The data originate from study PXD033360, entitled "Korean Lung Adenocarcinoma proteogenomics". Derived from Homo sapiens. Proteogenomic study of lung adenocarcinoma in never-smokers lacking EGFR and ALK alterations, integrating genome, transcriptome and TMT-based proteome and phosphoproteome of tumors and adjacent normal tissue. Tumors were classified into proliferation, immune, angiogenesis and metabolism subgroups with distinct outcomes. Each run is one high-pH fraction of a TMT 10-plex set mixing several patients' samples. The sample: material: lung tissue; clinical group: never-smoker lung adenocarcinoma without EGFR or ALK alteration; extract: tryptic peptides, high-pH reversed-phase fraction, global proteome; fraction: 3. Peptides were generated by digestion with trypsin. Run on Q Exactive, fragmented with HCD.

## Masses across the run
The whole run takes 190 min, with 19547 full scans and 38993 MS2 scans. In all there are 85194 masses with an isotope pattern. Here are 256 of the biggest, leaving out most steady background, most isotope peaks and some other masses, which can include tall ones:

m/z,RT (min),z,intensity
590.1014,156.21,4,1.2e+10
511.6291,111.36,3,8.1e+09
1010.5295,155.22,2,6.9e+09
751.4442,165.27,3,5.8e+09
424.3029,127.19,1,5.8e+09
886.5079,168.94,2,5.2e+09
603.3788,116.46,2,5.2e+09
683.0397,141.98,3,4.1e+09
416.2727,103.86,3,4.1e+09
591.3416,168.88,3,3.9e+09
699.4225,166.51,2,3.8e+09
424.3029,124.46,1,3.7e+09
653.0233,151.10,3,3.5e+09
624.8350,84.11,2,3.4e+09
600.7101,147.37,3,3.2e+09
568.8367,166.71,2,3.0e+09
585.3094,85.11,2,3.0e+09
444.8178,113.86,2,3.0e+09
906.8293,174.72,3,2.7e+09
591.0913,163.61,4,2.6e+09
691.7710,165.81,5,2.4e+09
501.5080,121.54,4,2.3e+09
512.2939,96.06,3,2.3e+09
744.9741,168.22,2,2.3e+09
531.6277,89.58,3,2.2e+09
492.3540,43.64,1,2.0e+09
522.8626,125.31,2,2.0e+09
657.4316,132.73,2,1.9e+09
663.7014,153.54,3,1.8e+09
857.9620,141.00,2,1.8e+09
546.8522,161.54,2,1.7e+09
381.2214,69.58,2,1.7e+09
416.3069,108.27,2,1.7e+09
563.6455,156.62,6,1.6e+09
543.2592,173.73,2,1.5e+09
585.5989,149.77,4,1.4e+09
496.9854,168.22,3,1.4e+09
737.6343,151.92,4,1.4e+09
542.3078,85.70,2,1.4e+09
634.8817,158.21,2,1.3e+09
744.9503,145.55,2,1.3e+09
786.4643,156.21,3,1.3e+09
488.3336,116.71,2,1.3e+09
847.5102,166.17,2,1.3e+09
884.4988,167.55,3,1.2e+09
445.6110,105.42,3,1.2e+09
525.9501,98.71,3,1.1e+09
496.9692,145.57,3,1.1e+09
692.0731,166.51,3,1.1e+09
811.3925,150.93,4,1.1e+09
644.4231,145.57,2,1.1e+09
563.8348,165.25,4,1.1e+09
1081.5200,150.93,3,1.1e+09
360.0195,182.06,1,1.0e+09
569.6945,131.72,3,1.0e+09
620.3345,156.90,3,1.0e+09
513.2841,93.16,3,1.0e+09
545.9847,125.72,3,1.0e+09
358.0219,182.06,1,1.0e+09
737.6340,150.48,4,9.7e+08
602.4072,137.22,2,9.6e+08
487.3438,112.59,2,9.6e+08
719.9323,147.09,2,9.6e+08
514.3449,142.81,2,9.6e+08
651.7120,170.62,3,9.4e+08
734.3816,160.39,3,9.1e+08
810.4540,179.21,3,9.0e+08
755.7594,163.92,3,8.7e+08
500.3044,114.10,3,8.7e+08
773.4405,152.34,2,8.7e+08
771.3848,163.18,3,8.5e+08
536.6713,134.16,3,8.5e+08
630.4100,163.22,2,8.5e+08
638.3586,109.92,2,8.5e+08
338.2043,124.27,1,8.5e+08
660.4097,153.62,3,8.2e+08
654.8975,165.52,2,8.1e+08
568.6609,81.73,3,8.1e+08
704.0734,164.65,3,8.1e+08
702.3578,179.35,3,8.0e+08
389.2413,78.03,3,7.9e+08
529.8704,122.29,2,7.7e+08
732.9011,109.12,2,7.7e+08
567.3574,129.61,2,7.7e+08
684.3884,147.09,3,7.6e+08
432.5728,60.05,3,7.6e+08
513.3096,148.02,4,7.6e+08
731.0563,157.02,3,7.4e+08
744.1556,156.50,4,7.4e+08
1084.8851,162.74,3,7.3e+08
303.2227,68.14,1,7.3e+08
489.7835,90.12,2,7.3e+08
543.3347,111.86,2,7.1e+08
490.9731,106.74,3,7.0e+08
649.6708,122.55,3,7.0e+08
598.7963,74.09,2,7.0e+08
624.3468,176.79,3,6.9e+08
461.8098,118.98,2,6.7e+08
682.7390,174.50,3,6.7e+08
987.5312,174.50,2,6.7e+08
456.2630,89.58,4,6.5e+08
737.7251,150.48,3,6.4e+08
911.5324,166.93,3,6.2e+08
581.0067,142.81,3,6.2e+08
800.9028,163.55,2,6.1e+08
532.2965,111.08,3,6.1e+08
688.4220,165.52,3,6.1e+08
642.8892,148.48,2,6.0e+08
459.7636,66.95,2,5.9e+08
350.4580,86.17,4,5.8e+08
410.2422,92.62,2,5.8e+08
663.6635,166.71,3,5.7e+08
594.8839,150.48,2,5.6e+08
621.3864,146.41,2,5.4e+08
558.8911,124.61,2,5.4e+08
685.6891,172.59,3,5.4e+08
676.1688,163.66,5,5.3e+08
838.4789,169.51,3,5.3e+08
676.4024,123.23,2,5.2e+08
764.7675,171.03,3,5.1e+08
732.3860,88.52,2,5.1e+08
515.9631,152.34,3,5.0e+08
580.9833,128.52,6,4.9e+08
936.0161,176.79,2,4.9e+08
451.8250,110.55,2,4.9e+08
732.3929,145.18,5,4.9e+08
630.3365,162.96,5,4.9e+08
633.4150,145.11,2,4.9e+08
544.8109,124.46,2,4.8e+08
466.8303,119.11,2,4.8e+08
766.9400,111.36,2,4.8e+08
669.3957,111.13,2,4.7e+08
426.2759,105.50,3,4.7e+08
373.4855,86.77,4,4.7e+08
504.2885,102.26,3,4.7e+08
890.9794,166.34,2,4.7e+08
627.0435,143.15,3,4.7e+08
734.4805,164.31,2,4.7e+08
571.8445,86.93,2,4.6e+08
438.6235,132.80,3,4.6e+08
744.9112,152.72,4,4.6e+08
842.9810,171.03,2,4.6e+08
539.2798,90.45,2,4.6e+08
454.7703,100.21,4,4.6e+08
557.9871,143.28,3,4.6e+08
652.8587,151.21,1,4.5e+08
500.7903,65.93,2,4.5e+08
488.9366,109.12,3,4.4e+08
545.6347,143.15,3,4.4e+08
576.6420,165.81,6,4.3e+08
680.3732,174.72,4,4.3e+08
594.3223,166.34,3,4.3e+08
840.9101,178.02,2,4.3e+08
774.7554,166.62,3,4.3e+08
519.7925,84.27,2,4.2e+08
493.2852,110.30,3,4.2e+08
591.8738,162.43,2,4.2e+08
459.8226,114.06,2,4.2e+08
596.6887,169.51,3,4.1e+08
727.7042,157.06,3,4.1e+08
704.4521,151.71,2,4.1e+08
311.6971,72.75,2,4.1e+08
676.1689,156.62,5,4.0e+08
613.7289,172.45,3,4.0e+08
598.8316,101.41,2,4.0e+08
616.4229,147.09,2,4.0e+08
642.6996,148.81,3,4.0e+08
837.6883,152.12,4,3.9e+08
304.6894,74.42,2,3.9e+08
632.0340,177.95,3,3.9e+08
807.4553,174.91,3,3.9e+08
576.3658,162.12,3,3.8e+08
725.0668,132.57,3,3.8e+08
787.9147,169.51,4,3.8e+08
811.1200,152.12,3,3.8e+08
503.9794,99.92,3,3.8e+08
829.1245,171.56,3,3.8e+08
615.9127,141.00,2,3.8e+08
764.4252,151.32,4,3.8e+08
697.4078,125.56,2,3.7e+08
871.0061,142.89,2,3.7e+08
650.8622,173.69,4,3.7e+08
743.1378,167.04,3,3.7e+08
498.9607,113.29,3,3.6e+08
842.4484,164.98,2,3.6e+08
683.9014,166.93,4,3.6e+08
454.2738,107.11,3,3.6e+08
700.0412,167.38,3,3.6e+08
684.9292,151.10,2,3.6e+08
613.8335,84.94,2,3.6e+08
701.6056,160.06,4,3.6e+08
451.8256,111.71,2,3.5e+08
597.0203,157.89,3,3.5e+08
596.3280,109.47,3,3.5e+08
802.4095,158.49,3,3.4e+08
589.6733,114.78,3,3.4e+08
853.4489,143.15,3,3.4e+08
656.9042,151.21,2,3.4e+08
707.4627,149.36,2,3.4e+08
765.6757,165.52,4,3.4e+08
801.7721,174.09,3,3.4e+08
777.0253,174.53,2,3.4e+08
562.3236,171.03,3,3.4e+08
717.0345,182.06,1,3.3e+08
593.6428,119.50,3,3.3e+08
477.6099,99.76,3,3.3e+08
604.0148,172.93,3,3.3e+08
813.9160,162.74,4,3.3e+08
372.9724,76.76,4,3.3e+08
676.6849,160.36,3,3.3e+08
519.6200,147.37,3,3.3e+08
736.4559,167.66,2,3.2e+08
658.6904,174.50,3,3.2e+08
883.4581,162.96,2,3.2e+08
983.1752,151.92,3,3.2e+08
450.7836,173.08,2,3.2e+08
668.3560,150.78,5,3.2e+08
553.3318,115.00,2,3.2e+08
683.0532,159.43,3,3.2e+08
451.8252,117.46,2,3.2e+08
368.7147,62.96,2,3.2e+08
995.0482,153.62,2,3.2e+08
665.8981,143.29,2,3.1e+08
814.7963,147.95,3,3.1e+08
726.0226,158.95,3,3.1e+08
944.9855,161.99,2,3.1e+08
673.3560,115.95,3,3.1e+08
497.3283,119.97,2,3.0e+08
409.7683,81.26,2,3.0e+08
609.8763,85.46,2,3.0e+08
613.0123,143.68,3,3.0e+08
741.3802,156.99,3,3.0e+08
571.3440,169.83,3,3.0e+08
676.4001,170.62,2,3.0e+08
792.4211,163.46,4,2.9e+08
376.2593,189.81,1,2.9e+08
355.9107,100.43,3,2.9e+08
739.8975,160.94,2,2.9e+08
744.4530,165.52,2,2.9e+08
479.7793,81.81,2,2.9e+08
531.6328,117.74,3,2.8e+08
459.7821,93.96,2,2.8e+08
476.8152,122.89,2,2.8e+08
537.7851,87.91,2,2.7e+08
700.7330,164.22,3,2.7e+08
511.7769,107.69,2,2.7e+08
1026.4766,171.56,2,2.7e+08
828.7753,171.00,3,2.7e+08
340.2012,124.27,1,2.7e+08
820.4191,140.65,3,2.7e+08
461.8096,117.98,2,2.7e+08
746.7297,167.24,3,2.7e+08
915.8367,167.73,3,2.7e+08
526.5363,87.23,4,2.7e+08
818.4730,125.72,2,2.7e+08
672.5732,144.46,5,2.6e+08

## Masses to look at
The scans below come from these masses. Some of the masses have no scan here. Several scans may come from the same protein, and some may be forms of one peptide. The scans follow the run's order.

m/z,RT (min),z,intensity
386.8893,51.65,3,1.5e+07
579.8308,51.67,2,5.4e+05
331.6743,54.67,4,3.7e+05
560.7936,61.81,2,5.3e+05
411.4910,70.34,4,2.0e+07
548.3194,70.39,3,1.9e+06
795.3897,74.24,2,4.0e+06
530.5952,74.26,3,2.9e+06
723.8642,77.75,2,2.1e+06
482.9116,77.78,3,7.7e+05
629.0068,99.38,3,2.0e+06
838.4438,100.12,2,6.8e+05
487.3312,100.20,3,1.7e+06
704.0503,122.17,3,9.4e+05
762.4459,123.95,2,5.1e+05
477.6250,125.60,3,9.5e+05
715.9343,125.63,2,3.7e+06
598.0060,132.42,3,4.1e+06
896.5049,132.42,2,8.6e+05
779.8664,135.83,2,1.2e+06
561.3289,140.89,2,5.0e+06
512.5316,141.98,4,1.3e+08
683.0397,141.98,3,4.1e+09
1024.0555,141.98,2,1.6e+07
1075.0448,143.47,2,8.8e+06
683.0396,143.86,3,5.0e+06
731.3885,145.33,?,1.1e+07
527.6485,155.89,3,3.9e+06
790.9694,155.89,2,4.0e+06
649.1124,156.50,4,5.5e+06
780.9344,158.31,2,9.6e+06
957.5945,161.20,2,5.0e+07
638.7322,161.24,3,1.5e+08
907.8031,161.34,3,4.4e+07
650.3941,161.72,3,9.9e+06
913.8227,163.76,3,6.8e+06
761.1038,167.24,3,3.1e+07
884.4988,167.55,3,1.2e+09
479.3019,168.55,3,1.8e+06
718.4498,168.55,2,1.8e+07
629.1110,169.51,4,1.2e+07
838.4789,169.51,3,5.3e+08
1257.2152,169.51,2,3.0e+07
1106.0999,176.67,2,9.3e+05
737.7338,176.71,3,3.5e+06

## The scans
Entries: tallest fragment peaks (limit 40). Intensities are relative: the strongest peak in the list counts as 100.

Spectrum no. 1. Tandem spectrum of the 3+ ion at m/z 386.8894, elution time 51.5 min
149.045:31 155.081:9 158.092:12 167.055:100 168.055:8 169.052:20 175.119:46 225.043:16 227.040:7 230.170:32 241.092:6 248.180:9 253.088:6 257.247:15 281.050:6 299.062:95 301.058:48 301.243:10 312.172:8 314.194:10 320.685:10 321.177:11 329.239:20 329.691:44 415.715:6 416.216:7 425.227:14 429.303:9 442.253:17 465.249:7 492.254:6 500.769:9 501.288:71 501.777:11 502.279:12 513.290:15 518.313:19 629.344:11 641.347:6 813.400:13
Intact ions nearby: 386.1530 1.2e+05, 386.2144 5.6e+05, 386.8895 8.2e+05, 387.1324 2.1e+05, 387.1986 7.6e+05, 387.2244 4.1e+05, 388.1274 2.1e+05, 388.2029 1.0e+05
Rank 1: [TMT6plex]-VGDQAQRR 98%
Source protein: Actin-related protein 3 (ACTR3, P61158)
Fragment assignments: 158.092 y1-NH3; 175.119 y1; 230.170 intact tag; 301.243 a1; 314.194 y2-NH3; 321.177 y5-NH3++; 329.239 b1; 329.691 y5++; 415.715 y7++; 416.216 y7++ iso1; 442.253 y3-NH3; 501.288 b3; 513.290 y4-NH3; 629.344 b4; 641.347 y5-NH3; 813.400 y7-NH3

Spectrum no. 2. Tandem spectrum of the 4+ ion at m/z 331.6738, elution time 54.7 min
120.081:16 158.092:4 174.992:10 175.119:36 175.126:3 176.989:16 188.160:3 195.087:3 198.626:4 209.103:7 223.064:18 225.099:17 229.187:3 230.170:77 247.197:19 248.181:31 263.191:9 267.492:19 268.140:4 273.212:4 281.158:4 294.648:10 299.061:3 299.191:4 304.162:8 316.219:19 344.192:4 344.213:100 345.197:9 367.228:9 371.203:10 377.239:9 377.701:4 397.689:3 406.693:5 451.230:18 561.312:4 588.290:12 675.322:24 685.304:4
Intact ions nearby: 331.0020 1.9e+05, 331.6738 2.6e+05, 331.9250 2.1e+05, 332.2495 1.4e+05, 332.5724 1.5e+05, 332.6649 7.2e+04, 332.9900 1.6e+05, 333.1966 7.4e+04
Rank 1: [TMT6plex]-NPAHSHFER 99%
Source protein: Intermembrane lipid transfer protein VPS13D (VPS13D, Q5THJ4)
Fragment assignments: 120.081 imm. F; 158.092 y1-NH3; 175.119 y1; 209.103 int AH; 225.099 int HS; 230.170 intact tag; 294.648 y4++; 304.162 y2; 316.219 a1; 344.213 b1; 397.689 y6-H2O++; 406.693 y6++; 451.230 y3; 588.290 y4; 675.322 y5

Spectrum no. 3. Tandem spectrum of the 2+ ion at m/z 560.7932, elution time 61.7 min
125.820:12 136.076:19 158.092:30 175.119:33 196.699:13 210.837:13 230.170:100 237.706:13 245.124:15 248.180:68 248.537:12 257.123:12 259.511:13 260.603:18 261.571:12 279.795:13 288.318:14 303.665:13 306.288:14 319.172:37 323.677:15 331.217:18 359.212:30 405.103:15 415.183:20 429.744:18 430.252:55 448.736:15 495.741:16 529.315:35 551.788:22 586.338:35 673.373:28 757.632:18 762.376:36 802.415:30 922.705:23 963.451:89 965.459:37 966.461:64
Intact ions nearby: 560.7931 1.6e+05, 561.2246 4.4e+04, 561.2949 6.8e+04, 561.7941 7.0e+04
Rank 1: [TMT6plex]-EAVGSEGSR 99%
Source protein: Intermembrane lipid transfer protein VPS13D (VPS13D, Q5THJ4)
Fragment assignments: 158.092 y1-NH3; 175.119 y1; 230.170 intact tag; 245.124 y2-NH3; 319.172 y3; 331.217 a1; 359.212 b1; 430.252 b2; 529.315 b3; 551.788 precursor-H2O++; 586.338 b4; 673.373 b5; 762.376 y8; 802.415 b6

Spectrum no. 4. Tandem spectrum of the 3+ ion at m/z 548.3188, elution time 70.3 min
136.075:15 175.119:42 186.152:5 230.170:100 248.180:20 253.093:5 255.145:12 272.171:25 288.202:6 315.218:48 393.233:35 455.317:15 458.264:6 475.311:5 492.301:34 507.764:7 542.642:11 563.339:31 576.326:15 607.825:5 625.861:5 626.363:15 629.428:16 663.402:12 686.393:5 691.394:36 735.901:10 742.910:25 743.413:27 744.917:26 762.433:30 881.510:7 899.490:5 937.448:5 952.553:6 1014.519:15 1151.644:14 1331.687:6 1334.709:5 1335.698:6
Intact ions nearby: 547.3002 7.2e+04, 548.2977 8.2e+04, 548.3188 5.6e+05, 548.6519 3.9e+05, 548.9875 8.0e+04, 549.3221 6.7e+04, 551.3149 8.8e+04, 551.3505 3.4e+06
Rank 1: [TMT6plex]-YVAQAHDK[TMT6plex]PR 99%
Source protein: Heat shock protein 75 kDa, mitochondrial (TRAP1, Q12931)
Fragment assignments: 136.075 imm. Y; 175.119 y1; 230.170 intact tag; 253.093 int HD; 255.145 y2-NH3; 272.171 y2; 315.218 y3++; 393.233 b1; 455.317 int K[TMT6plex]P; 492.301 b2; 507.764 b7++; 542.642 precursor-NH3+++; 563.339 b3; 576.326 y8++; 625.861 y9++; 629.428 y3; 663.402 a4; 686.393 b8++; 691.394 b4; 762.433 b5; 881.510 y5; 899.490 b6; 952.553 y6; 1014.519 b7; 1151.644 y8

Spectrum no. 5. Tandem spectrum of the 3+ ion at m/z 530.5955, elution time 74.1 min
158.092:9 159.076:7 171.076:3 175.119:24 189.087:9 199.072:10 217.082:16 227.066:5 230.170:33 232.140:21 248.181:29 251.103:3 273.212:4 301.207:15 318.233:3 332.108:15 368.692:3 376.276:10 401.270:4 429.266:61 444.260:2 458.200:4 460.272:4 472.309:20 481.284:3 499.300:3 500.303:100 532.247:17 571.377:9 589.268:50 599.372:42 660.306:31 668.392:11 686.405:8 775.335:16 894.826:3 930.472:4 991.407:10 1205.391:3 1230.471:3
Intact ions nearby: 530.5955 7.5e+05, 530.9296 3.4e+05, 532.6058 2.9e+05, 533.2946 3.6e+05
Rank 1: [TMT6plex]-AQAVSEDAGGNEGR 99%
Source protein: Eukaryotic translation initiation factor 3 subunit B (EIF3B, P55884)
Fragment assignments: 158.092 y1-NH3; 175.119 y1; 189.087 int SE-CO; 199.072 int SE-H2O; 217.082 int SE; 230.170 intact tag; 232.140 y2; 273.212 a1; 301.207 b1; 332.108 int SED; 401.270 a2; 429.266 b2; 458.200 y4-NH3; 472.309 a3; 500.303 b3; 532.247 y5; 571.377 a4; 589.268 y6; 599.372 b4; 660.306 y7; 668.392 b5-H2O; 686.405 b5; 775.335 y8; 930.472 b7; 991.407 y10

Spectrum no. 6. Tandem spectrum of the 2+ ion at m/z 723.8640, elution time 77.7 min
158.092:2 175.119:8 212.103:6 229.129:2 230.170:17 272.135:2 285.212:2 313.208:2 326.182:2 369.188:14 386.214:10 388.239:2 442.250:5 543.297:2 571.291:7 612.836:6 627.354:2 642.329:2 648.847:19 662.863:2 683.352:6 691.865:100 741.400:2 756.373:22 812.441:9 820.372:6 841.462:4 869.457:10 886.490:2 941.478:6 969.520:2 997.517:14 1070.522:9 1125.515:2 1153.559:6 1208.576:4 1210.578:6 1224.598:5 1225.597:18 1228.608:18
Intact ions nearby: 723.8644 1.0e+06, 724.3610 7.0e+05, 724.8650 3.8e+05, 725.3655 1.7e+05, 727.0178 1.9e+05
Rank 1: [TMT6plex]-M[Oxidation]EEANIQPNR 99%
Source protein: Leucine-rich PPR motif-containing protein, mitochondrial (LRPPRC, P42704)
Fragment assignments: 158.092 y1-NH3; 175.119 y1; 230.170 intact tag; 272.135 y2-NH3; 369.188 y3-NH3; 386.214 y3; 442.250 b2-CH4SO; 571.291 b3-CH4SO; 627.354 y5; 642.329 b4-CH4SO; 691.865 precursor-CH4SO++; 741.400 y6; 756.373 b5-CH4SO; 812.441 y7; 820.372 b5; 869.457 b6-CH4SO; 941.478 y8; 997.517 b7-CH4SO; 1070.522 y9

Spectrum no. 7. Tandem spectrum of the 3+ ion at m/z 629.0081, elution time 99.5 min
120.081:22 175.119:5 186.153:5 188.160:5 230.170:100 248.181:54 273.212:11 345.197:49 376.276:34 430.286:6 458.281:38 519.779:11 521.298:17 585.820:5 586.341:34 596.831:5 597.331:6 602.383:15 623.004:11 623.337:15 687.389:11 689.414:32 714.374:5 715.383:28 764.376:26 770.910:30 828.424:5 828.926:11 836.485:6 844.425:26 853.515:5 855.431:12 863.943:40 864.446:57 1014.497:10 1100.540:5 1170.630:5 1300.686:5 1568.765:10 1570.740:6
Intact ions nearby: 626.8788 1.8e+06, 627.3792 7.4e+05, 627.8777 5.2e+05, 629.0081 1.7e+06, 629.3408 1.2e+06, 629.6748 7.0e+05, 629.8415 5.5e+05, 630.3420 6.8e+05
Rank 1: [TMT6plex]-DIQEESTFSSRK[TMT6plex] 99%
Source protein: Leucine-rich PPR motif-containing protein, mitochondrial (LRPPRC, P42704)
Fragment assignments: 120.081 imm. F; 230.170 intact tag; 345.197 b1; 376.276 y1; 430.286 a2; 458.281 b2; 521.298 y7++; 585.820 y8++; 586.341 b3; 602.383 y3-NH3; 623.004 precursor-H2O+++; 623.337 precursor-NH3+++; 687.389 a4; 689.414 y4-NH3; 714.374 y10++; 715.383 b4; 770.910 y11++; 836.485 y5-NH3; 844.425 b5; 853.515 y5; 1014.497 b7-H2O; 1170.630 y8

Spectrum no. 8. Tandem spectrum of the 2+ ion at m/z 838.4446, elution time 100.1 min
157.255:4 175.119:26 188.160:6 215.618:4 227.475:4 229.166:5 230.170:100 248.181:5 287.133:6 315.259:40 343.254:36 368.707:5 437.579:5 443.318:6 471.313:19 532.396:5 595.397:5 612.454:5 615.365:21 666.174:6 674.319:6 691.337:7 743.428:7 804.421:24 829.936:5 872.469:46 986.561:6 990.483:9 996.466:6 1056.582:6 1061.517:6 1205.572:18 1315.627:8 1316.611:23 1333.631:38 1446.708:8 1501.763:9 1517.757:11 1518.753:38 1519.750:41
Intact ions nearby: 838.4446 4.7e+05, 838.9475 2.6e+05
Rank 1: [TMT6plex]-IQGSAGEIATSQER 99%
Source protein: NFX1-type zinc finger-containing protein 1 (ZNFX1, Q9P2E3)
Fragment assignments: 175.119 y1; 230.170 intact tag; 287.133 y2-NH3; 315.259 a1; 343.254 b1; 443.318 a2; 471.313 b2; 615.365 b4; 691.337 y6; 743.428 b6; 804.421 y7; 829.936 precursor-NH3++; 872.469 b7; 990.483 y9; 1056.582 b9; 1061.517 y10; 1205.572 y12; 1315.627 y13-H2O; 1316.611 y13-NH3; 1333.631 y13; 1501.763 b13

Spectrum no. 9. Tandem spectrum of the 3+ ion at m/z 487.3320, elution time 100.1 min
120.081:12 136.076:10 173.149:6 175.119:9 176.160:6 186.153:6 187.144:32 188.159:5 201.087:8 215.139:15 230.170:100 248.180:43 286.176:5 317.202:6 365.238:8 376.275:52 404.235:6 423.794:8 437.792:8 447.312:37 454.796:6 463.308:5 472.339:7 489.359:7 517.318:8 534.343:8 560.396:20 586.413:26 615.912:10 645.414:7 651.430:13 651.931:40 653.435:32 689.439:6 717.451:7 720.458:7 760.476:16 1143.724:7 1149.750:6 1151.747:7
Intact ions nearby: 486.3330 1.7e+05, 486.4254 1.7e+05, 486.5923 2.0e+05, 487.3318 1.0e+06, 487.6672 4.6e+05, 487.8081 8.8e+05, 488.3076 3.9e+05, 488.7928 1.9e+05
Rank 1: [TMT6plex]-SSLK[TMT6plex]PIK[TMT6plex] 99%
Source protein: Nipped-B-like protein (NIPBL, Q6KC79)
Fragment assignments: 230.170 intact tag; 317.202 b1; 376.275 y1; 404.235 b2; 437.792 b4++; 472.339 y4++; 489.359 y2; 517.318 b3; 534.343 b6-NH3++; 586.413 y3

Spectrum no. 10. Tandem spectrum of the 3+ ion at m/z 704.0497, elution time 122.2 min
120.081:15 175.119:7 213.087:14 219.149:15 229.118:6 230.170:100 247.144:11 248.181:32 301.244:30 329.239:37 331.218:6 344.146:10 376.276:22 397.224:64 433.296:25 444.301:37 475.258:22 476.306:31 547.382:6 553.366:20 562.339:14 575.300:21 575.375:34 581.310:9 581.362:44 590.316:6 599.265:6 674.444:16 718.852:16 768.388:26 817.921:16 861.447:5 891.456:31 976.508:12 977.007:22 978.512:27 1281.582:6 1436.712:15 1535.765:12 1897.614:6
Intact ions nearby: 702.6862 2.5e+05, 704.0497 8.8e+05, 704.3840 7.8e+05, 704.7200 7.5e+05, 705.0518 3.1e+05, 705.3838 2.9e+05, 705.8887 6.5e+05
Rank 1: [TMT6plex]-VFVVGTEAEAC[Carbamidomethyl]REGK[TMT6plex] 99%
Source protein: Splicing factor, arginine/serine-rich 19 (SCAF1, Q9H7N4)
Fragment assignments: 120.081 imm. F; 219.149 int FV-CO; 230.170 intact tag; 247.144 int FV; 301.244 a1; 329.239 b1; 376.276 y1; 433.296 y2; 475.258 y6++; 476.306 b2; 547.382 a3; 562.339 y3; 575.300 y8++; 575.375 b3; 674.444 b4; 718.852 y11++; 768.388 y12++; 817.921 y13++; 861.447 y5-NH3; 891.456 y14++; 1436.712 y11; 1535.765 y12

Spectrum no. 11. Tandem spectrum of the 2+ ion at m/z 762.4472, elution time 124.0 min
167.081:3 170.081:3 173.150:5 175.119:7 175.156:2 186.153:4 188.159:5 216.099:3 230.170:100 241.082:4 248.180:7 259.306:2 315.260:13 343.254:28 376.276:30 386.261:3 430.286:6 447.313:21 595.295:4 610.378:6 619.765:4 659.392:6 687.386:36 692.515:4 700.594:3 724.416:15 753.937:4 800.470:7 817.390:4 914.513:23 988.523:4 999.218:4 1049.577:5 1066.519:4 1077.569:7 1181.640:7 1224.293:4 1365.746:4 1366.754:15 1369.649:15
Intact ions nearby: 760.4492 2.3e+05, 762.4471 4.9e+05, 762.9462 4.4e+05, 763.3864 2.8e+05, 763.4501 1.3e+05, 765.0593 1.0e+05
Rank 1: [TMT6plex]-LSQEINYAK[TMT6plex] 99%
Source protein: Intermembrane lipid transfer protein VPS13D (VPS13D, Q5THJ4)
Fragment assignments: 216.099 int SQ; 230.170 intact tag; 315.260 a1; 343.254 b1; 376.276 y1; 430.286 b2; 447.313 y2; 610.378 y3; 659.392 a4; 687.386 b4; 724.416 y4; 753.937 precursor-NH3++; 800.470 b5; 914.513 b6; 1049.577 a7; 1077.569 b7; 1181.640 y8

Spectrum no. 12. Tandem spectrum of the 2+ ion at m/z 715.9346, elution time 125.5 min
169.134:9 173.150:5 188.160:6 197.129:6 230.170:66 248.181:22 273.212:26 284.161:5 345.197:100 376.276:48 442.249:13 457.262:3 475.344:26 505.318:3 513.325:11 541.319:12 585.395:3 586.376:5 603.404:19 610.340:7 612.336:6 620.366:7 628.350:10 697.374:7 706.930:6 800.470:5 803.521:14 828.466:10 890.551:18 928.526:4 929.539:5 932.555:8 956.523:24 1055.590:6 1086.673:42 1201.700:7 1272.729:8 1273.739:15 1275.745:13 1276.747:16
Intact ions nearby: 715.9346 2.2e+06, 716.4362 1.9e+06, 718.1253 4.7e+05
Rank 1: [TMT6plex]-DPVSSLQVK[TMT6plex] 99%
Source protein: NADH dehydrogenase [ubiquinone] 1 alpha subcomplex assembly factor 4 (NDUFAF4, Q9P032)
Fragment assignments: 169.134 int PV-CO; 197.129 int PV; 230.170 intact tag; 284.161 int PVS; 345.197 b1; 376.276 y1; 442.249 b2; 475.344 y2; 513.325 a3; 541.319 b3; 585.395 y3-H2O; 586.376 y3-NH3; 603.404 y3; 610.340 b4-H2O; 612.336 int PVSSLQ; 628.350 b4; 697.374 b5-H2O; 706.930 precursor-H2O++; 800.470 a6; 803.521 y5; 828.466 b6; 890.551 y6; 928.526 a7; 956.523 b7; 1055.590 b8; 1086.673 y8

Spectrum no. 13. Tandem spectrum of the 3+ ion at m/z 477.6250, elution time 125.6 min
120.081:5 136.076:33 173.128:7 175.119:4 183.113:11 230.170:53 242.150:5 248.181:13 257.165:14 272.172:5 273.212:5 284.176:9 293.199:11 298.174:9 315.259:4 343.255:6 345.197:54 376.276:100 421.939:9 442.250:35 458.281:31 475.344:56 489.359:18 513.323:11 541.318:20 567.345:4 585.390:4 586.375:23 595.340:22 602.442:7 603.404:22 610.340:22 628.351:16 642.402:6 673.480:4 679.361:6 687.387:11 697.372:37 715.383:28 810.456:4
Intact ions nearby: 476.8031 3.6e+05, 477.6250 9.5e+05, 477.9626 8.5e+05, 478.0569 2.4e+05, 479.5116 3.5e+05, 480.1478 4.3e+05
Same neutral mass as scan 12, in a different charge state and at about the same time. The peaks in common include scan 12's b1, b2, b3, b4, y1, y2 and y3.
Rank 1: [TMT6plex]-DPVSSLQVK[TMT6plex] 99%
Source protein: NADH dehydrogenase [ubiquinone] 1 alpha subcomplex assembly factor 4 (NDUFAF4, Q9P032)
Fragment assignments: 230.170 intact tag; 242.150 int LQ; 345.197 b1; 376.276 y1; 442.250 b2; 475.344 y2; 513.323 a3; 541.318 b3; 585.390 y3-H2O; 586.375 y3-NH3; 603.404 y3; 610.340 b4-H2O; 628.351 b4; 687.387 a5; 697.372 b5-H2O; 715.383 b5; 810.456 b6-H2O

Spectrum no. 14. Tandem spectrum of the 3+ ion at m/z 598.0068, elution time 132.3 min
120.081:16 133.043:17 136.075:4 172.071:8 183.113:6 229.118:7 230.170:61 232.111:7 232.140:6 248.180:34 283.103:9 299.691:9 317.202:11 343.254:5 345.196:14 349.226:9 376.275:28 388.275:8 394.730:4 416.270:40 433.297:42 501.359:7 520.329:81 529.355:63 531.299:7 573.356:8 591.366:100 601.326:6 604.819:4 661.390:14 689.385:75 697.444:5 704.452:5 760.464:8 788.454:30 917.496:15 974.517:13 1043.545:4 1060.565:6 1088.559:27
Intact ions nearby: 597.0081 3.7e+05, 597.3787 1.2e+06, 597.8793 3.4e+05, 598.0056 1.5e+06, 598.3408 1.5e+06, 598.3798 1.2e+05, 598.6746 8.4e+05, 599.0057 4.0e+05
Rank 1: [TMT6plex]-SVIC[Carbamidomethyl]VEGNIASGK[TMT6plex] 99%
Source protein: Thymidine kinase 2, mitochondrial (TK2, O00142)
Fragment assignments: 133.043 imm. C(cam); 172.071 int GN; 229.118 int VE; 230.170 intact tag; 317.202 b1; 376.275 y1; 388.275 a2; 416.270 b2; 433.297 y2; 501.359 a3; 520.329 y3; 529.355 b3; 573.356 y4-H2O; 591.366 y4; 661.390 a4; 689.385 b4; 704.452 y5; 760.464 a5; 788.454 b5; 917.496 b6; 974.517 b7; 1060.565 a8; 1088.559 b8

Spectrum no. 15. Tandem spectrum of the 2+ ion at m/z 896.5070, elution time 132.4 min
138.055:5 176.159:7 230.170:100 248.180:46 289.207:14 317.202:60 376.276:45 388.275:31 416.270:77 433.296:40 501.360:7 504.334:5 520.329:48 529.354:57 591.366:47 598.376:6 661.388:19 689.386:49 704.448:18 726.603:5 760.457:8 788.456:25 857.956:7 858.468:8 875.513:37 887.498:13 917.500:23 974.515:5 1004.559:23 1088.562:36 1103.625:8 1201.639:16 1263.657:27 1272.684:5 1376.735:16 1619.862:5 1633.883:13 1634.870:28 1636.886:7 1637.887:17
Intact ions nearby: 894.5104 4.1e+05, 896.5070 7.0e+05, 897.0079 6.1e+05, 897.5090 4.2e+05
Same neutral mass as scan 14, in a different charge state and at about the same time. Recurring here: that scan's b6, b7, b8, y1, y2, y3, y4 and y5.
Rank 1: [TMT6plex]-SVIC[Carbamidomethyl]VEGNIASGK[TMT6plex] 99%
Source protein: Thymidine kinase 2, mitochondrial (TK2, O00142)
Fragment assignments: 230.170 intact tag; 289.207 a1; 317.202 b1; 376.276 y1; 388.275 a2; 416.270 b2; 433.296 y2; 501.360 a3; 520.329 y3; 529.354 b3; 591.366 y4; 661.388 a4; 689.386 b4; 704.448 y5; 760.457 a5; 788.456 b5; 875.513 y7; 887.498 precursor-H2O++; 917.500 b6; 974.515 b7; 1004.559 y8; 1088.562 b8; 1103.625 y9; 1201.639 b9; 1263.657 y10; 1272.684 b10; 1376.735 y11

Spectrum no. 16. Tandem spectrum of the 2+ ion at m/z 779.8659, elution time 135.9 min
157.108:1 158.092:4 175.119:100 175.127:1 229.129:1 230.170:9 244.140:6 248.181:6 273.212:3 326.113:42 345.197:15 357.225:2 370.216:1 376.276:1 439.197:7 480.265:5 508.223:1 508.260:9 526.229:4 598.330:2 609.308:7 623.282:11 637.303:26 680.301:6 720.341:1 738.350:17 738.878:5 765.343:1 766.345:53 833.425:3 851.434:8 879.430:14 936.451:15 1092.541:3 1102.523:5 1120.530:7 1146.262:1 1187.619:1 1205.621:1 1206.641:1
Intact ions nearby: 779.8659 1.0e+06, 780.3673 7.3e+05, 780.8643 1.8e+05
Rank 1: [TMT6plex]-DYEEIGPSIC[Trioxidation]R 90%
Source protein: Actin-related protein 3 (ACTR3, P61158)
Fragment assignments: 157.108 y1-H2O; 158.092 y1-NH3; 175.119 y1; 230.170 intact tag; 326.113 y2; 345.197 b1; 439.197 y3; 480.265 a2; 508.223 y4-H2O; 508.260 b2; 526.229 y4; 609.308 a3; 623.282 y5; 637.303 b3; 680.301 y6; 738.350 a4; 766.345 b4; 851.434 a5; 879.430 b5; 936.451 b6; 1092.541 a8; 1102.523 b8-H2O; 1120.530 b8

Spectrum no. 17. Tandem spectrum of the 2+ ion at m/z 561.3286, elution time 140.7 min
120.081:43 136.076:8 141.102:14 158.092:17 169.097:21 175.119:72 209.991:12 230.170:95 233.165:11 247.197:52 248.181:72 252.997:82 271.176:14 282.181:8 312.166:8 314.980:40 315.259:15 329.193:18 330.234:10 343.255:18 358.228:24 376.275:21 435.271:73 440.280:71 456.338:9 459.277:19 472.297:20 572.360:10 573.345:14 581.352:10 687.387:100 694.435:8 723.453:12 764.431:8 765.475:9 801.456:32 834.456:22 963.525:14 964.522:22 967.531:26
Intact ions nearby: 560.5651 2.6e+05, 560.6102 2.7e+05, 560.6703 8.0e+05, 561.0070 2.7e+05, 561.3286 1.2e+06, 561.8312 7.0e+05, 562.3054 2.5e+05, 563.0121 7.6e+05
Rank 1: [TMT6plex]-QTLDFLR 99%
Source protein: Nipped-B-like protein (NIPBL, Q6KC79)
Fragment assignments: 120.081 imm. F; 158.092 y1-NH3; 175.119 y1; 230.170 intact tag; 271.176 y2-NH3; 330.234 a1; 358.228 b1; 435.271 y3; 459.277 b2; 572.360 b3; 687.387 b4; 764.431 y6; 834.456 b5

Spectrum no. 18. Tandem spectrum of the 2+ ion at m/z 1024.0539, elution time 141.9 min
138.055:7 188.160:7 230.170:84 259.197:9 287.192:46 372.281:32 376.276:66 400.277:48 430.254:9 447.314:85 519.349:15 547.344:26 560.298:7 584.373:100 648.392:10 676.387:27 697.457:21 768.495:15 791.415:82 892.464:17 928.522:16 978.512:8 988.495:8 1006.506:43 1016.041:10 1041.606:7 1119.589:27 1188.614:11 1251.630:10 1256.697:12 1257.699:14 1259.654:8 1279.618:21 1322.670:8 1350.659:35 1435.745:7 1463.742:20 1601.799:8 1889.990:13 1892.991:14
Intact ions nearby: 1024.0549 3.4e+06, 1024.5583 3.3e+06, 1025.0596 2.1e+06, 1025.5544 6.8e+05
Rank 1: [TMT6plex]-GLFEDTNLC[Carbamidomethyl]AIHAK[TMT6plex] 99%
Source protein: Histone H3.3 (H3-3A, P84243) (or a close relative)
Fragment assignments: 230.170 intact tag; 259.197 a1; 287.192 b1; 372.281 a2; 376.276 y1; 400.277 b2; 447.314 y2; 519.349 a3; 547.344 b3; 584.373 y3; 648.392 a4; 676.387 b4; 697.457 y4; 768.495 y5; 791.415 b5; 892.464 b6; 928.522 y6; 978.512 a7; 988.495 b7-H2O; 1006.506 b7; 1041.606 y7; 1119.589 b8; 1251.630 a9; 1256.697 y9; 1257.699 y9 iso1; 1279.618 b9; 1322.670 a10; 1350.659 b10; 1435.745 a11; 1463.742 b11

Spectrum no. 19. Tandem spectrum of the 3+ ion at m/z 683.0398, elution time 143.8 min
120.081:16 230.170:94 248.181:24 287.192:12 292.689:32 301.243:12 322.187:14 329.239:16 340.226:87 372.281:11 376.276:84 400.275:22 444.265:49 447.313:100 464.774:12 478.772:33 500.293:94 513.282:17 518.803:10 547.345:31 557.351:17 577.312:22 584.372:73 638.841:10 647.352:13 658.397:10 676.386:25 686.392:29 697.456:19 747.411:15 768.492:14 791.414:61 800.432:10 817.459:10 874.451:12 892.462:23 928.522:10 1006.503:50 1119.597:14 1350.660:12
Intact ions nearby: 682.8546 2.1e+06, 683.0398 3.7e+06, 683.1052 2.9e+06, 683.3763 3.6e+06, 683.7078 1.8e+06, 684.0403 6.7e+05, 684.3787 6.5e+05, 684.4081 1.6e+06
The same neutral mass as scan 18, in a different charge state, but 2 min later. The peaks in common include scan 18's b8, b10, y1, y2, y3, y4, y5 and y6.
Rank 1: [TMT6plex]-GLFEDTNLC[Carbamidomethyl]AIHAK[TMT6plex] 99%
Source protein: Histone H3.3 (H3-3A, P84243) (or a close relative)
Fragment assignments: 120.081 imm. F; 230.170 intact tag; 287.192 b1; 292.689 y3++; 322.187 int AIH; 372.281 a2; 376.276 y1; 400.275 b2; 447.313 y2; 547.345 b3; 584.372 y3; 676.386 b4; 697.456 y4; 768.492 y5; 791.414 b5; 874.451 b6-H2O; 892.462 b6; 928.522 y6; 1006.503 b7; 1119.597 b8; 1350.660 b10

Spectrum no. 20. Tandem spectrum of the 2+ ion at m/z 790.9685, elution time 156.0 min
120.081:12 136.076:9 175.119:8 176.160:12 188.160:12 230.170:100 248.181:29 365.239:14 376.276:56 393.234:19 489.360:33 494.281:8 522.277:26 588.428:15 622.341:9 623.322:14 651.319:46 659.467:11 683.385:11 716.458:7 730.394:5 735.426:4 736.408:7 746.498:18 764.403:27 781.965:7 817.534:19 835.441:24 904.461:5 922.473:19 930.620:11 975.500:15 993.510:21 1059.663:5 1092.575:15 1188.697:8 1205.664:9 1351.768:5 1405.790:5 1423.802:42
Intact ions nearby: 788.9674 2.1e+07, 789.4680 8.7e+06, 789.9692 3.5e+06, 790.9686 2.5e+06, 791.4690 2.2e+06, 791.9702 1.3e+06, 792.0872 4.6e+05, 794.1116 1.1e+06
Rank 1: [TMT6plex]-YEELASAVLK[TMT6plex] 99%
Source protein: UDP-glucuronosyltransferase 1A6 (UGT1A6, P19224)
Fragment assignments: 136.076 imm. Y; 230.170 intact tag; 365.239 a1; 376.276 y1; 393.234 b1; 489.360 y2; 494.281 a2; 522.277 b2; 588.428 y3; 623.322 a3; 651.319 b3; 659.467 y4; 736.408 a4; 746.498 y5; 764.403 b4; 781.965 precursor-H2O++; 817.534 y6; 835.441 b5; 904.461 b6-H2O; 922.473 b6; 930.620 y7; 975.500 b7-H2O; 993.510 b7; 1059.663 y8; 1092.575 b8; 1188.697 y9; 1205.664 b9

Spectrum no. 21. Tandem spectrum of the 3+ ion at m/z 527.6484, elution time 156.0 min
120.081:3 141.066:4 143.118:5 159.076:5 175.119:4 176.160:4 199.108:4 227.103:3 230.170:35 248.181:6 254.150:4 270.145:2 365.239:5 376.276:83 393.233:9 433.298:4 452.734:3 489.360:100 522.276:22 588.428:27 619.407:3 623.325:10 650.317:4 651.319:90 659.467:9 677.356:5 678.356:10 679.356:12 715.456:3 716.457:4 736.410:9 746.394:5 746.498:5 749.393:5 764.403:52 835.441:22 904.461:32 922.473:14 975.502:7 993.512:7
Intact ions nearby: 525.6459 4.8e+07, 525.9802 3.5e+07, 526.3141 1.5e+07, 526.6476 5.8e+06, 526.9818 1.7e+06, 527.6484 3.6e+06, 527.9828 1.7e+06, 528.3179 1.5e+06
Same neutral mass as scan 20, at another charge and at about the same time. Recurring here: that scan's b5, b6, b7, y1, y2, y3, y4 and y5.
Rank 1: [TMT6plex]-YEELASAVLK[TMT6plex] 99%
Source protein: UDP-glucuronosyltransferase 1A6 (UGT1A6, P19224)
Fragment assignments: 141.066 int AS-H2O; 159.076 int AS; 230.170 intact tag; 365.239 a1; 376.276 y1; 393.233 b1; 489.360 y2; 522.276 b2; 588.428 y3; 623.325 a3; 651.319 b3; 659.467 y4; 736.410 a4; 746.394 b4-H2O; 746.498 y5; 764.403 b4; 835.441 b5; 904.461 b6-H2O; 922.473 b6; 975.502 b7-H2O; 993.512 b7

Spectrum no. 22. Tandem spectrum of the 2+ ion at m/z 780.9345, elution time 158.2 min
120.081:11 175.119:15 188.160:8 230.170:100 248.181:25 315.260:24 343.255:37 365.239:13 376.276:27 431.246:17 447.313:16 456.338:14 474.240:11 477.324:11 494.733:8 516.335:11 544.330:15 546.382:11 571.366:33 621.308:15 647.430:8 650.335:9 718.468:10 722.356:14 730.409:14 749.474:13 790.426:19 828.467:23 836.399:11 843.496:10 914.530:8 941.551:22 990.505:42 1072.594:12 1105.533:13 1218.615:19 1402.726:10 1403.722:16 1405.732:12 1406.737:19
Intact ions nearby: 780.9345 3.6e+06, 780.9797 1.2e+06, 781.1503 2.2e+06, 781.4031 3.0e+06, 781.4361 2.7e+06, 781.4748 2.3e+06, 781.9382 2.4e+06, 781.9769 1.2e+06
Rank 1: [TMT6plex]-LLDAEGLMVTGGR 99%
Source protein: Apolipoprotein B receptor (APOBR, Q0VD83)
Fragment assignments: 175.119 y1; 230.170 intact tag; 315.260 a1; 343.255 b1; 456.338 b2; 571.366 b3; 790.426 y8; 828.467 b6; 941.551 b7; 990.505 y10; 1072.594 b8; 1105.533 y11; 1218.615 y12

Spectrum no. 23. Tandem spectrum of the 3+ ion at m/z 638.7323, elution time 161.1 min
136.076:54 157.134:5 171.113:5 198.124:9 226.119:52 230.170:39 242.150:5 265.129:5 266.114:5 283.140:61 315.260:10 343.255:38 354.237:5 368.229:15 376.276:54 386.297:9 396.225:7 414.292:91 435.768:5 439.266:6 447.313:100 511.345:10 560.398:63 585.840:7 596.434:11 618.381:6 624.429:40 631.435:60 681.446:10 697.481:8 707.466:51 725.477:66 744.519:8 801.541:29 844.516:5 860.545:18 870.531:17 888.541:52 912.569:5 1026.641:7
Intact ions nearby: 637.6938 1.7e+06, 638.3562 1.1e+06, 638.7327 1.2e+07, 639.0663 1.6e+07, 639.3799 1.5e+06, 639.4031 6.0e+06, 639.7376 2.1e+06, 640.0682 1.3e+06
Rank 1: [TMT6plex]-LAPITYPQGLALAK[TMT6plex] 99%
Source protein: Ras-related C3 botulinum toxin substrate 2 (RAC2, P15153)
Fragment assignments: 136.076 imm. Y; 171.113 int GL; 198.124 int PQ-CO; 226.119 int PQ; 230.170 intact tag; 242.150 int GLA; 283.140 int PQG; 315.260 a1; 343.255 b1; 376.276 y1; 386.297 a2; 396.225 int PQGL; 414.292 b2; 447.313 y2; 511.345 b3; 560.398 y3; 596.434 a4; 624.429 b4; 631.435 y4; 697.481 a5; 707.466 b5-H2O; 725.477 b5; 744.519 y5; 801.541 y6; 860.545 a6; 870.531 b6-H2O; 888.541 b6; 912.569 y7-NH3

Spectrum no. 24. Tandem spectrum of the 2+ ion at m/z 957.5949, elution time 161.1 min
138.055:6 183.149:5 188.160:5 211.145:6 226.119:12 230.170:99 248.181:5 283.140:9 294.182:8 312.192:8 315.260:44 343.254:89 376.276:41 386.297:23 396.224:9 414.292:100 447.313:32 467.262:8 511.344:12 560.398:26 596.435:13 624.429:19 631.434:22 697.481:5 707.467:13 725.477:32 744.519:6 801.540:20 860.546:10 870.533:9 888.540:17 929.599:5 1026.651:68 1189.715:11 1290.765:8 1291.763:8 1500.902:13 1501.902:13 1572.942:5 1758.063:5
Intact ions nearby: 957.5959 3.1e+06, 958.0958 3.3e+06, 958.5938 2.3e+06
Same neutral mass as scan 23, at another charge and at about the same time. Recurring here: scan 23's b5, b6, y1, y2, y3, y4, y5 and y6.
Rank 1: [TMT6plex]-LAPITYPQGLALAK[TMT6plex] 99%
Source protein: Ras-related C3 botulinum toxin substrate 2 (RAC2, P15153)
Fragment assignments: 183.149 int PI-CO; 211.145 int PI; 226.119 int PQ; 230.170 intact tag; 283.140 int PQG; 294.182 int PIT-H2O; 312.192 int PIT; 315.260 a1; 343.254 b1; 376.276 y1; 386.297 a2; 396.224 int PQGL; 414.292 b2; 447.313 y2; 467.262 int PQGLA; 511.344 b3; 560.398 y3; 596.435 a4; 624.429 b4; 631.434 y4; 697.481 a5; 707.467 b5-H2O; 725.477 b5; 744.519 y5; 801.540 y6; 860.546 a6; 870.533 b6-H2O; 888.540 b6; 929.599 y7; 1026.651 y8; 1189.715 y9; 1290.765 y10; 1291.763 y10 iso1; 1500.902 y12; 1501.902 y12 iso1

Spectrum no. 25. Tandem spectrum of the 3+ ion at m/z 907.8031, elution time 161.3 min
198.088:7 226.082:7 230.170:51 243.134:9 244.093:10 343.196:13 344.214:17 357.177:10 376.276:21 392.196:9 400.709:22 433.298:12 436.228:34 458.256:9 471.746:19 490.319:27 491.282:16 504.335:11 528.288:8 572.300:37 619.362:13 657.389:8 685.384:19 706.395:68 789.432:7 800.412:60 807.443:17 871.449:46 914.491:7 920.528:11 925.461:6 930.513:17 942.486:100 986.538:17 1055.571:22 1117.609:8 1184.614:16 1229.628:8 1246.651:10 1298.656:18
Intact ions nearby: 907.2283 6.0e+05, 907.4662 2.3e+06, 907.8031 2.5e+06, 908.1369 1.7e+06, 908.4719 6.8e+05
Rank 1: [TMT6plex]-NNNIDAAIENIENM[Oxidation]LTSENK[TMT6plex] 90%
Source protein: Leucine-rich PPR motif-containing protein, mitochondrial (LRPPRC, P42704)
Fragment assignments: 226.082 int EN-H2O; 230.170 intact tag; 243.134 int IE; 244.093 int EN; 344.214 b1; 357.177 int IEN; 376.276 y1; 458.256 b2; 490.319 y2; 572.300 b3; 619.362 y3; 657.389 a4; 685.384 b4; 706.395 y4; 789.432 y5-H2O; 800.412 b5; 807.443 y5; 871.449 b6; 914.491 a7; 920.528 y6; 925.461 b7-NH3; 942.486 b7; 1055.571 b8; 1117.609 y8-CH4SO; 1184.614 b9; 1246.651 y9-CH4SO; 1298.656 b10

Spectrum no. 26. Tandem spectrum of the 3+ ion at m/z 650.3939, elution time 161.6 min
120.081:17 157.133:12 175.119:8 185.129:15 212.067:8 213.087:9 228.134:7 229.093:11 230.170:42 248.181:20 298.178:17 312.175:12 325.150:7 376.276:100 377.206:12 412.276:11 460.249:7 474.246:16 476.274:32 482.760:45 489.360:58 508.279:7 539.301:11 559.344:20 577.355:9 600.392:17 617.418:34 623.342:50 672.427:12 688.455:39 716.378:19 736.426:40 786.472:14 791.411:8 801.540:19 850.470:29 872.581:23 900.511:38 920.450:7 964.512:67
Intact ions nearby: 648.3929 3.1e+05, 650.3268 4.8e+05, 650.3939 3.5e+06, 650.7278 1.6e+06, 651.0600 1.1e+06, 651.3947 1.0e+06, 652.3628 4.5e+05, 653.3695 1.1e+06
Rank 1: [TMT6plex]-M[Oxidation]VFINNIALAQIK[TMT6plex] 99%
Source protein: Leucine-rich PPR motif-containing protein, mitochondrial (LRPPRC, P42704)
Fragment assignments: 120.081 imm. F; 157.133 int IA-CO; 185.129 int IA; 228.134 int IN; 229.093 int NN; 230.170 intact tag; 376.276 y1; 377.206 b1; 412.276 b2-CH4SO; 476.274 b2; 489.360 y2; 559.344 b3-CH4SO; 600.392 y3-NH3; 617.418 y3; 623.342 b3; 672.427 b4-CH4SO; 688.455 y4; 736.426 b4; 786.472 b5-CH4SO; 801.540 y5; 850.470 b5; 872.581 y6; 900.511 b6-CH4SO; 964.512 b6

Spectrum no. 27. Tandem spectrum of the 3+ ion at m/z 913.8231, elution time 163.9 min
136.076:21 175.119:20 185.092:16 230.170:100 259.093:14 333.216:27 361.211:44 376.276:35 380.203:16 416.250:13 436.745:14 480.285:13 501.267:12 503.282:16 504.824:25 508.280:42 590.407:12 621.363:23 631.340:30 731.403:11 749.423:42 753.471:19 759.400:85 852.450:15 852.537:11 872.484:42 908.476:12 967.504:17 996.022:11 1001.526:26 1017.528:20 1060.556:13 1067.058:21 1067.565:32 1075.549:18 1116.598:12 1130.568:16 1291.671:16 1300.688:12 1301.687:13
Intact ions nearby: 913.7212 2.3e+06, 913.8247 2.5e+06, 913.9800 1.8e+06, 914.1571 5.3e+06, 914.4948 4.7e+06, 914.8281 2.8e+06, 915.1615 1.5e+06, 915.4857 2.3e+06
Rank 1: [TMT6plex]-MFLQYYLNEQGDRVYTLK[TMT6plex] 99%
Source protein: H/ACA ribonucleoprotein complex subunit 3 (NOP10, Q9NPE3)
Fragment assignments: 136.076 imm. Y; 230.170 intact tag; 333.216 a1; 361.211 b1; 376.276 y1; 480.285 a2; 504.824 y6++; 508.280 b2; 590.407 y3; 621.363 b3; 749.423 b4; 753.471 y4; 852.537 y5; 996.022 y14++; 1075.549 b6; 1116.598 y16++

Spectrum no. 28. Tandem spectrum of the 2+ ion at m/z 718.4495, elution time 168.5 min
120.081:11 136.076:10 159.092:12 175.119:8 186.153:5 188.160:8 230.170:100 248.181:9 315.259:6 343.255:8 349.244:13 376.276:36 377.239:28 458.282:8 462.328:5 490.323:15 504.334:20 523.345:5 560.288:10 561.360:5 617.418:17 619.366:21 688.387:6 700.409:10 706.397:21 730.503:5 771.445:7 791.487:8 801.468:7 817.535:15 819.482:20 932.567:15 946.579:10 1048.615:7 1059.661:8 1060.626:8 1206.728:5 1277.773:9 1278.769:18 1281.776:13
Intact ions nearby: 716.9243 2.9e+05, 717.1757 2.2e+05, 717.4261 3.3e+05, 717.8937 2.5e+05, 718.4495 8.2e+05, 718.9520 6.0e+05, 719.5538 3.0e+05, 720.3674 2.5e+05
Rank 1: [TMT6plex]-FLESLLQK[TMT6plex] 99%
Source protein: NFX1-type zinc finger-containing protein 1 (ZNFX1, Q9P2E3)
Fragment assignments: 120.081 imm. F; 230.170 intact tag; 349.244 a1; 376.276 y1; 377.239 b1; 462.328 a2; 490.323 b2; 504.334 y2; 617.418 y3; 619.366 b3; 688.387 b4-H2O; 706.397 b4; 730.503 y4; 791.487 a5; 801.468 b5-H2O; 817.535 y5; 819.482 b5; 932.567 b6; 946.579 y6; 1059.661 y7; 1060.626 b7

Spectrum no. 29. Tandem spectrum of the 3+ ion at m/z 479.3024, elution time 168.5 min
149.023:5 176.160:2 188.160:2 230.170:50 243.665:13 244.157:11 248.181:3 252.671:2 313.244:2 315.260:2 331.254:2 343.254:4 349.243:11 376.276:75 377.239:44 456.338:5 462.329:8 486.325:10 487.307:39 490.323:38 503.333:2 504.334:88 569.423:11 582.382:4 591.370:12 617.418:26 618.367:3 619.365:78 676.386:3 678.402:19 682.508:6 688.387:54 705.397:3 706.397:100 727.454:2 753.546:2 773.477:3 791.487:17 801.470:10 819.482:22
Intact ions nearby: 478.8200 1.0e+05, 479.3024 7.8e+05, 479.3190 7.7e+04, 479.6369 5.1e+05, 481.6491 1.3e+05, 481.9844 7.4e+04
The same neutral mass as scan 28, in a different charge state and at about the same time. Shared peaks include that scan's b1, b2, b3, b4, b5, y1, y2 and y3.
Rank 1: [TMT6plex]-FLESLLQK[TMT6plex] 99%
Source protein: NFX1-type zinc finger-containing protein 1 (ZNFX1, Q9P2E3)
Fragment assignments: 230.170 intact tag; 244.157 y2-NH3++; 252.671 y2++; 349.243 a1; 376.276 y1; 377.239 b1; 462.329 a2; 486.325 y2-H2O; 487.307 y2-NH3; 490.323 b2; 504.334 y2; 591.370 a3; 617.418 y3; 619.365 b3; 678.402 a4; 688.387 b4-H2O; 706.397 b4; 791.487 a5; 801.470 b5-H2O; 819.482 b5

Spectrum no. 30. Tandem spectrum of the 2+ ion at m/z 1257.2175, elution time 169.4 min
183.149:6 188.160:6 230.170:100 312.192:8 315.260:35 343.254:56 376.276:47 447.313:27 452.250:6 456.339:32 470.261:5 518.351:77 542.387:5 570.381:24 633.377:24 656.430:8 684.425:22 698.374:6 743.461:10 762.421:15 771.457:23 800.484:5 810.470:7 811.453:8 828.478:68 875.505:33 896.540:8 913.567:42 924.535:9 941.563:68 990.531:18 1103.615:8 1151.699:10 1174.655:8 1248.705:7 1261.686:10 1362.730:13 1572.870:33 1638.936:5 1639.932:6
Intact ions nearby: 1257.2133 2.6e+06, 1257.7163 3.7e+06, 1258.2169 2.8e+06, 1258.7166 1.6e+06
Rank 1: [TMT6plex]-ILNNSGLPITSAIDLEDAAK[TMT6plex] 99%
Source protein: Succinate--CoA ligase [GDP-forming] subunit beta, mitochondrial (SUCLG2, Q96I99)
Fragment assignments: 230.170 intact tag; 312.192 int PIT; 315.260 a1; 343.254 b1; 376.276 y1; 447.313 y2; 456.339 b2; 470.261 int PITSA; 518.351 y3; 542.387 a3; 570.381 b3; 633.377 y4; 656.430 a4; 684.425 b4; 743.461 a5; 762.421 y5; 771.457 b5; 800.484 a6; 810.470 b6-H2O; 811.453 b6-NH3; 828.478 b6; 875.505 y6; 913.567 a7; 924.535 b7-NH3; 941.563 b7; 990.531 y7; 1103.615 y8; 1151.699 b9; 1174.655 y9; 1248.705 precursor-NH3++; 1261.686 y10; 1362.730 y11; 1572.870 y13; 1638.936 b14; 1639.932 b14 iso1

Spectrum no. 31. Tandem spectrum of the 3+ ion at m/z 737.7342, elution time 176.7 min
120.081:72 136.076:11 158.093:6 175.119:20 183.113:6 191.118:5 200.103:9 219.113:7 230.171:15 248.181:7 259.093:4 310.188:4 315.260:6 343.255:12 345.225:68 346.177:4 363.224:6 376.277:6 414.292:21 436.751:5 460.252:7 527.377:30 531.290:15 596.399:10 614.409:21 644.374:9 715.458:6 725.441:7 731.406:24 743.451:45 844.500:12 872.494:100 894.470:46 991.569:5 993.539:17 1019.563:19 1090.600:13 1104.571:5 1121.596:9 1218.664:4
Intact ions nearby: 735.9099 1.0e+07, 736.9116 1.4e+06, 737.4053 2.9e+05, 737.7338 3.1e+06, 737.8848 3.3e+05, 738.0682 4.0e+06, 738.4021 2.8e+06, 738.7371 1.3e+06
Rank 1: [TMT6plex]-IALSEEFAQVYSLADGIR 99%
Source protein: Zinc finger ZZ-type and EF-hand domain-containing protein 1 (ZZEF1, O43149)
Fragment assignments: 120.081 imm. F; 136.076 imm. Y; 158.093 y1-NH3; 175.119 y1; 191.118 int FA-CO; 200.103 int AQ; 219.113 int FA; 230.171 intact tag; 259.093 int EE; 315.260 a1; 343.255 b1; 345.225 y3; 414.292 b2; 460.252 y4; 527.377 b3; 531.290 y5; 596.399 b4-H2O; 614.409 b4; 644.374 y6; 715.458 a5; 725.441 b5-H2O; 731.406 y7; 743.451 b5; 844.500 a6; 872.494 b6; 894.470 y8; 991.569 a7; 993.539 y9; 1019.563 b7; 1090.600 b8; 1104.571 y10-NH3; 1121.596 y10; 1218.664 b9

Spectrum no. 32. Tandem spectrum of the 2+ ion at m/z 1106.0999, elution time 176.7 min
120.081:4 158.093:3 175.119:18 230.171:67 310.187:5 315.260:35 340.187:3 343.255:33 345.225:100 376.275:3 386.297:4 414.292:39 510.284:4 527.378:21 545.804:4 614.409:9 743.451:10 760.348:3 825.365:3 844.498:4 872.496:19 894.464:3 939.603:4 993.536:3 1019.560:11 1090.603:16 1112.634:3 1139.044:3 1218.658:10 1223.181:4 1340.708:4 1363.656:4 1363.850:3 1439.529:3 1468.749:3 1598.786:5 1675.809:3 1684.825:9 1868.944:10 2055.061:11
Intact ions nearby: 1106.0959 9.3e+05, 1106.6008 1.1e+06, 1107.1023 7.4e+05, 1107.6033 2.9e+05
Same neutral mass as scan 31, in a different charge state and at about the same time. The peaks in common include scan 31's b6, b7, b8, b9, y1, y3, y8 and y9.
Rank 1: [TMT6plex]-IALSEEFAQVYSLADGIR 99%
Source protein: Zinc finger ZZ-type and EF-hand domain-containing protein 1 (ZZEF1, O43149)
Fragment assignments: 120.081 imm. F; 158.093 y1-NH3; 175.119 y1; 230.171 intact tag; 315.260 a1; 343.255 b1; 345.225 y3; 386.297 a2; 414.292 b2; 527.378 b3; 614.409 b4; 743.451 b5; 844.498 a6; 872.496 b6; 894.464 y8; 993.536 y9; 1019.560 b7; 1090.603 b8; 1218.658 b9; 1468.749 y13; 1684.825 y15; 1868.944 y17

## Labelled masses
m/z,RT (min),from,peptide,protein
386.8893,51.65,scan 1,[TMT6plex]-VGDQAQRR,ACTR3
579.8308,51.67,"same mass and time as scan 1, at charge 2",[TMT6plex]-VGDQAQRR,ACTR3
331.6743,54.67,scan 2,[TMT6plex]-NPAHSHFER,VPS13D
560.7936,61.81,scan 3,[TMT6plex]-EAVGSEGSR,VPS13D
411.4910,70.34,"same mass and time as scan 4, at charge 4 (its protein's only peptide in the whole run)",[TMT6plex]-YVAQAHDK[TMT6plex]PR,TRAP1 (rests on one peptide)
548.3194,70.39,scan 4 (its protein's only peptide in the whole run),[TMT6plex]-YVAQAHDK[TMT6plex]PR,TRAP1 (rests on one peptide)
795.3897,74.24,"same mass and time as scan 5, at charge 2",[TMT6plex]-AQAVSEDAGGNEGR,EIF3B
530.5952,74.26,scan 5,[TMT6plex]-AQAVSEDAGGNEGR,EIF3B
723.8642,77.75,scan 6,[TMT6plex]-M[Oxidation]EEANIQPNR,LRPPRC
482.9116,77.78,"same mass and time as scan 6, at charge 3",[TMT6plex]-M[Oxidation]EEANIQPNR,LRPPRC
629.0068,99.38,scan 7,[TMT6plex]-DIQEESTFSSRK[TMT6plex],LRPPRC
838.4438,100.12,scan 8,[TMT6plex]-IQGSAGEIATSQER,ZNFX1
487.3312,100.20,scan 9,[TMT6plex]-SSLK[TMT6plex]PIK[TMT6plex],NIPBL
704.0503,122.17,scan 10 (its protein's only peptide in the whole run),[TMT6plex]-VFVVGTEAEAC[Carbamidomethyl]REGK[TMT6plex],SCAF1 (rests on one peptide)
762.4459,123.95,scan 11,[TMT6plex]-LSQEINYAK[TMT6plex],VPS13D
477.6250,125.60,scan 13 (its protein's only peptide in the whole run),[TMT6plex]-DPVSSLQVK[TMT6plex],NDUFAF4 (rests on one peptide)
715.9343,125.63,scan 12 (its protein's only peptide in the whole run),[TMT6plex]-DPVSSLQVK[TMT6plex],NDUFAF4 (rests on one peptide)
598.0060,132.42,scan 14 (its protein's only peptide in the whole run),[TMT6plex]-SVIC[Carbamidomethyl]VEGNIASGK[TMT6plex],TK2 (rests on one peptide)
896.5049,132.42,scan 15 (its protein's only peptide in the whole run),[TMT6plex]-SVIC[Carbamidomethyl]VEGNIASGK[TMT6plex],TK2 (rests on one peptide)
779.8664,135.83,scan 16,[TMT6plex]-DYEEIGPSIC[Trioxidation]R,ACTR3
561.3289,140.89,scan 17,[TMT6plex]-QTLDFLR,NIPBL
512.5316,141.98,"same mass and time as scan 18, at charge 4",[TMT6plex]-GLFEDTNLC[Carbamidomethyl]AIHAK[TMT6plex],H3-3A (or a close relative)
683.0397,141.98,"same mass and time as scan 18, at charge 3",[TMT6plex]-GLFEDTNLC[Carbamidomethyl]AIHAK[TMT6plex],H3-3A (or a close relative)
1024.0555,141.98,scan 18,[TMT6plex]-GLFEDTNLC[Carbamidomethyl]AIHAK[TMT6plex],H3-3A (or a close relative)
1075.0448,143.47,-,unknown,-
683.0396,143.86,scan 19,[TMT6plex]-GLFEDTNLC[Carbamidomethyl]AIHAK[TMT6plex],H3-3A (or a close relative)
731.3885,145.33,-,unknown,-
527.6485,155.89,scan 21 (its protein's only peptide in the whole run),[TMT6plex]-YEELASAVLK[TMT6plex],UGT1A6 (rests on one peptide)
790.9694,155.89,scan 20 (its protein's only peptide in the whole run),[TMT6plex]-YEELASAVLK[TMT6plex],UGT1A6 (rests on one peptide)
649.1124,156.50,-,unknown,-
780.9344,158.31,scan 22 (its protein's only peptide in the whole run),[TMT6plex]-LLDAEGLMVTGGR,APOBR (rests on one peptide)
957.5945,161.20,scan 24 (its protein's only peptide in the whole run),[TMT6plex]-LAPITYPQGLALAK[TMT6plex],RAC2 (rests on one peptide)
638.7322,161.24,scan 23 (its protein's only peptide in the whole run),[TMT6plex]-LAPITYPQGLALAK[TMT6plex],RAC2 (rests on one peptide)
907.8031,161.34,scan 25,[TMT6plex]-NNNIDAAIENIENM[Oxidation]LTSENK[TMT6plex],LRPPRC
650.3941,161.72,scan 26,[TMT6plex]-M[Oxidation]VFINNIALAQIK[TMT6plex],LRPPRC
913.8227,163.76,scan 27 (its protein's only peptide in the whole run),[TMT6plex]-MFLQYYLNEQGDRVYTLK[TMT6plex],NOP10 (rests on one peptide)
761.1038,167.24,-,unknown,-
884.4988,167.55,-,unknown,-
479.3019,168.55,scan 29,[TMT6plex]-FLESLLQK[TMT6plex],ZNFX1
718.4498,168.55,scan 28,[TMT6plex]-FLESLLQK[TMT6plex],ZNFX1
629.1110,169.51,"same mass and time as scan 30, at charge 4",[TMT6plex]-ILNNSGLPITSAIDLEDAAK[TMT6plex],SUCLG2
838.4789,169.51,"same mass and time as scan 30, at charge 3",[TMT6plex]-ILNNSGLPITSAIDLEDAAK[TMT6plex],SUCLG2
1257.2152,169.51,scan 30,[TMT6plex]-ILNNSGLPITSAIDLEDAAK[TMT6plex],SUCLG2
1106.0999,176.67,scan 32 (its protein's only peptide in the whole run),[TMT6plex]-IALSEEFAQVYSLADGIR,ZZEF1 (rests on one peptide)
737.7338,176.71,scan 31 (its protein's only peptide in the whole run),[TMT6plex]-IALSEEFAQVYSLADGIR,ZZEF1 (rests on one peptide)

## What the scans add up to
- Scans 1 and 16: 2 peptides of Actin-related protein 3 (ACTR3, P61158). These scans cover residues 43-50 and 399-409 of its 418 residues.
- Scans 2, 3 and 11: 3 peptides of Intermembrane lipid transfer protein VPS13D (VPS13D, Q5THJ4). These scans cover residues 616-624, 1443-1451 and 4357-4365 of its 4388 residues.
- Scans 6, 7, 25 and 26: 4 peptides of Leucine-rich PPR motif-containing protein, mitochondrial (LRPPRC, P42704). These scans cover residues 67-78, 188-197 and 1177-1209 of its 1394 residues.
- Scans 8, 28 and 29: 2 peptides of NFX1-type zinc finger-containing protein 1 (ZNFX1, Q9P2E3). These scans cover residues 148-155 and 1650-1663 of its 1918 residues.
- Scans 9 and 17: 2 peptides of Nipped-B-like protein (NIPBL, Q6KC79). These scans cover residues 1026-1032 and 2592-2598 of its 2804 residues.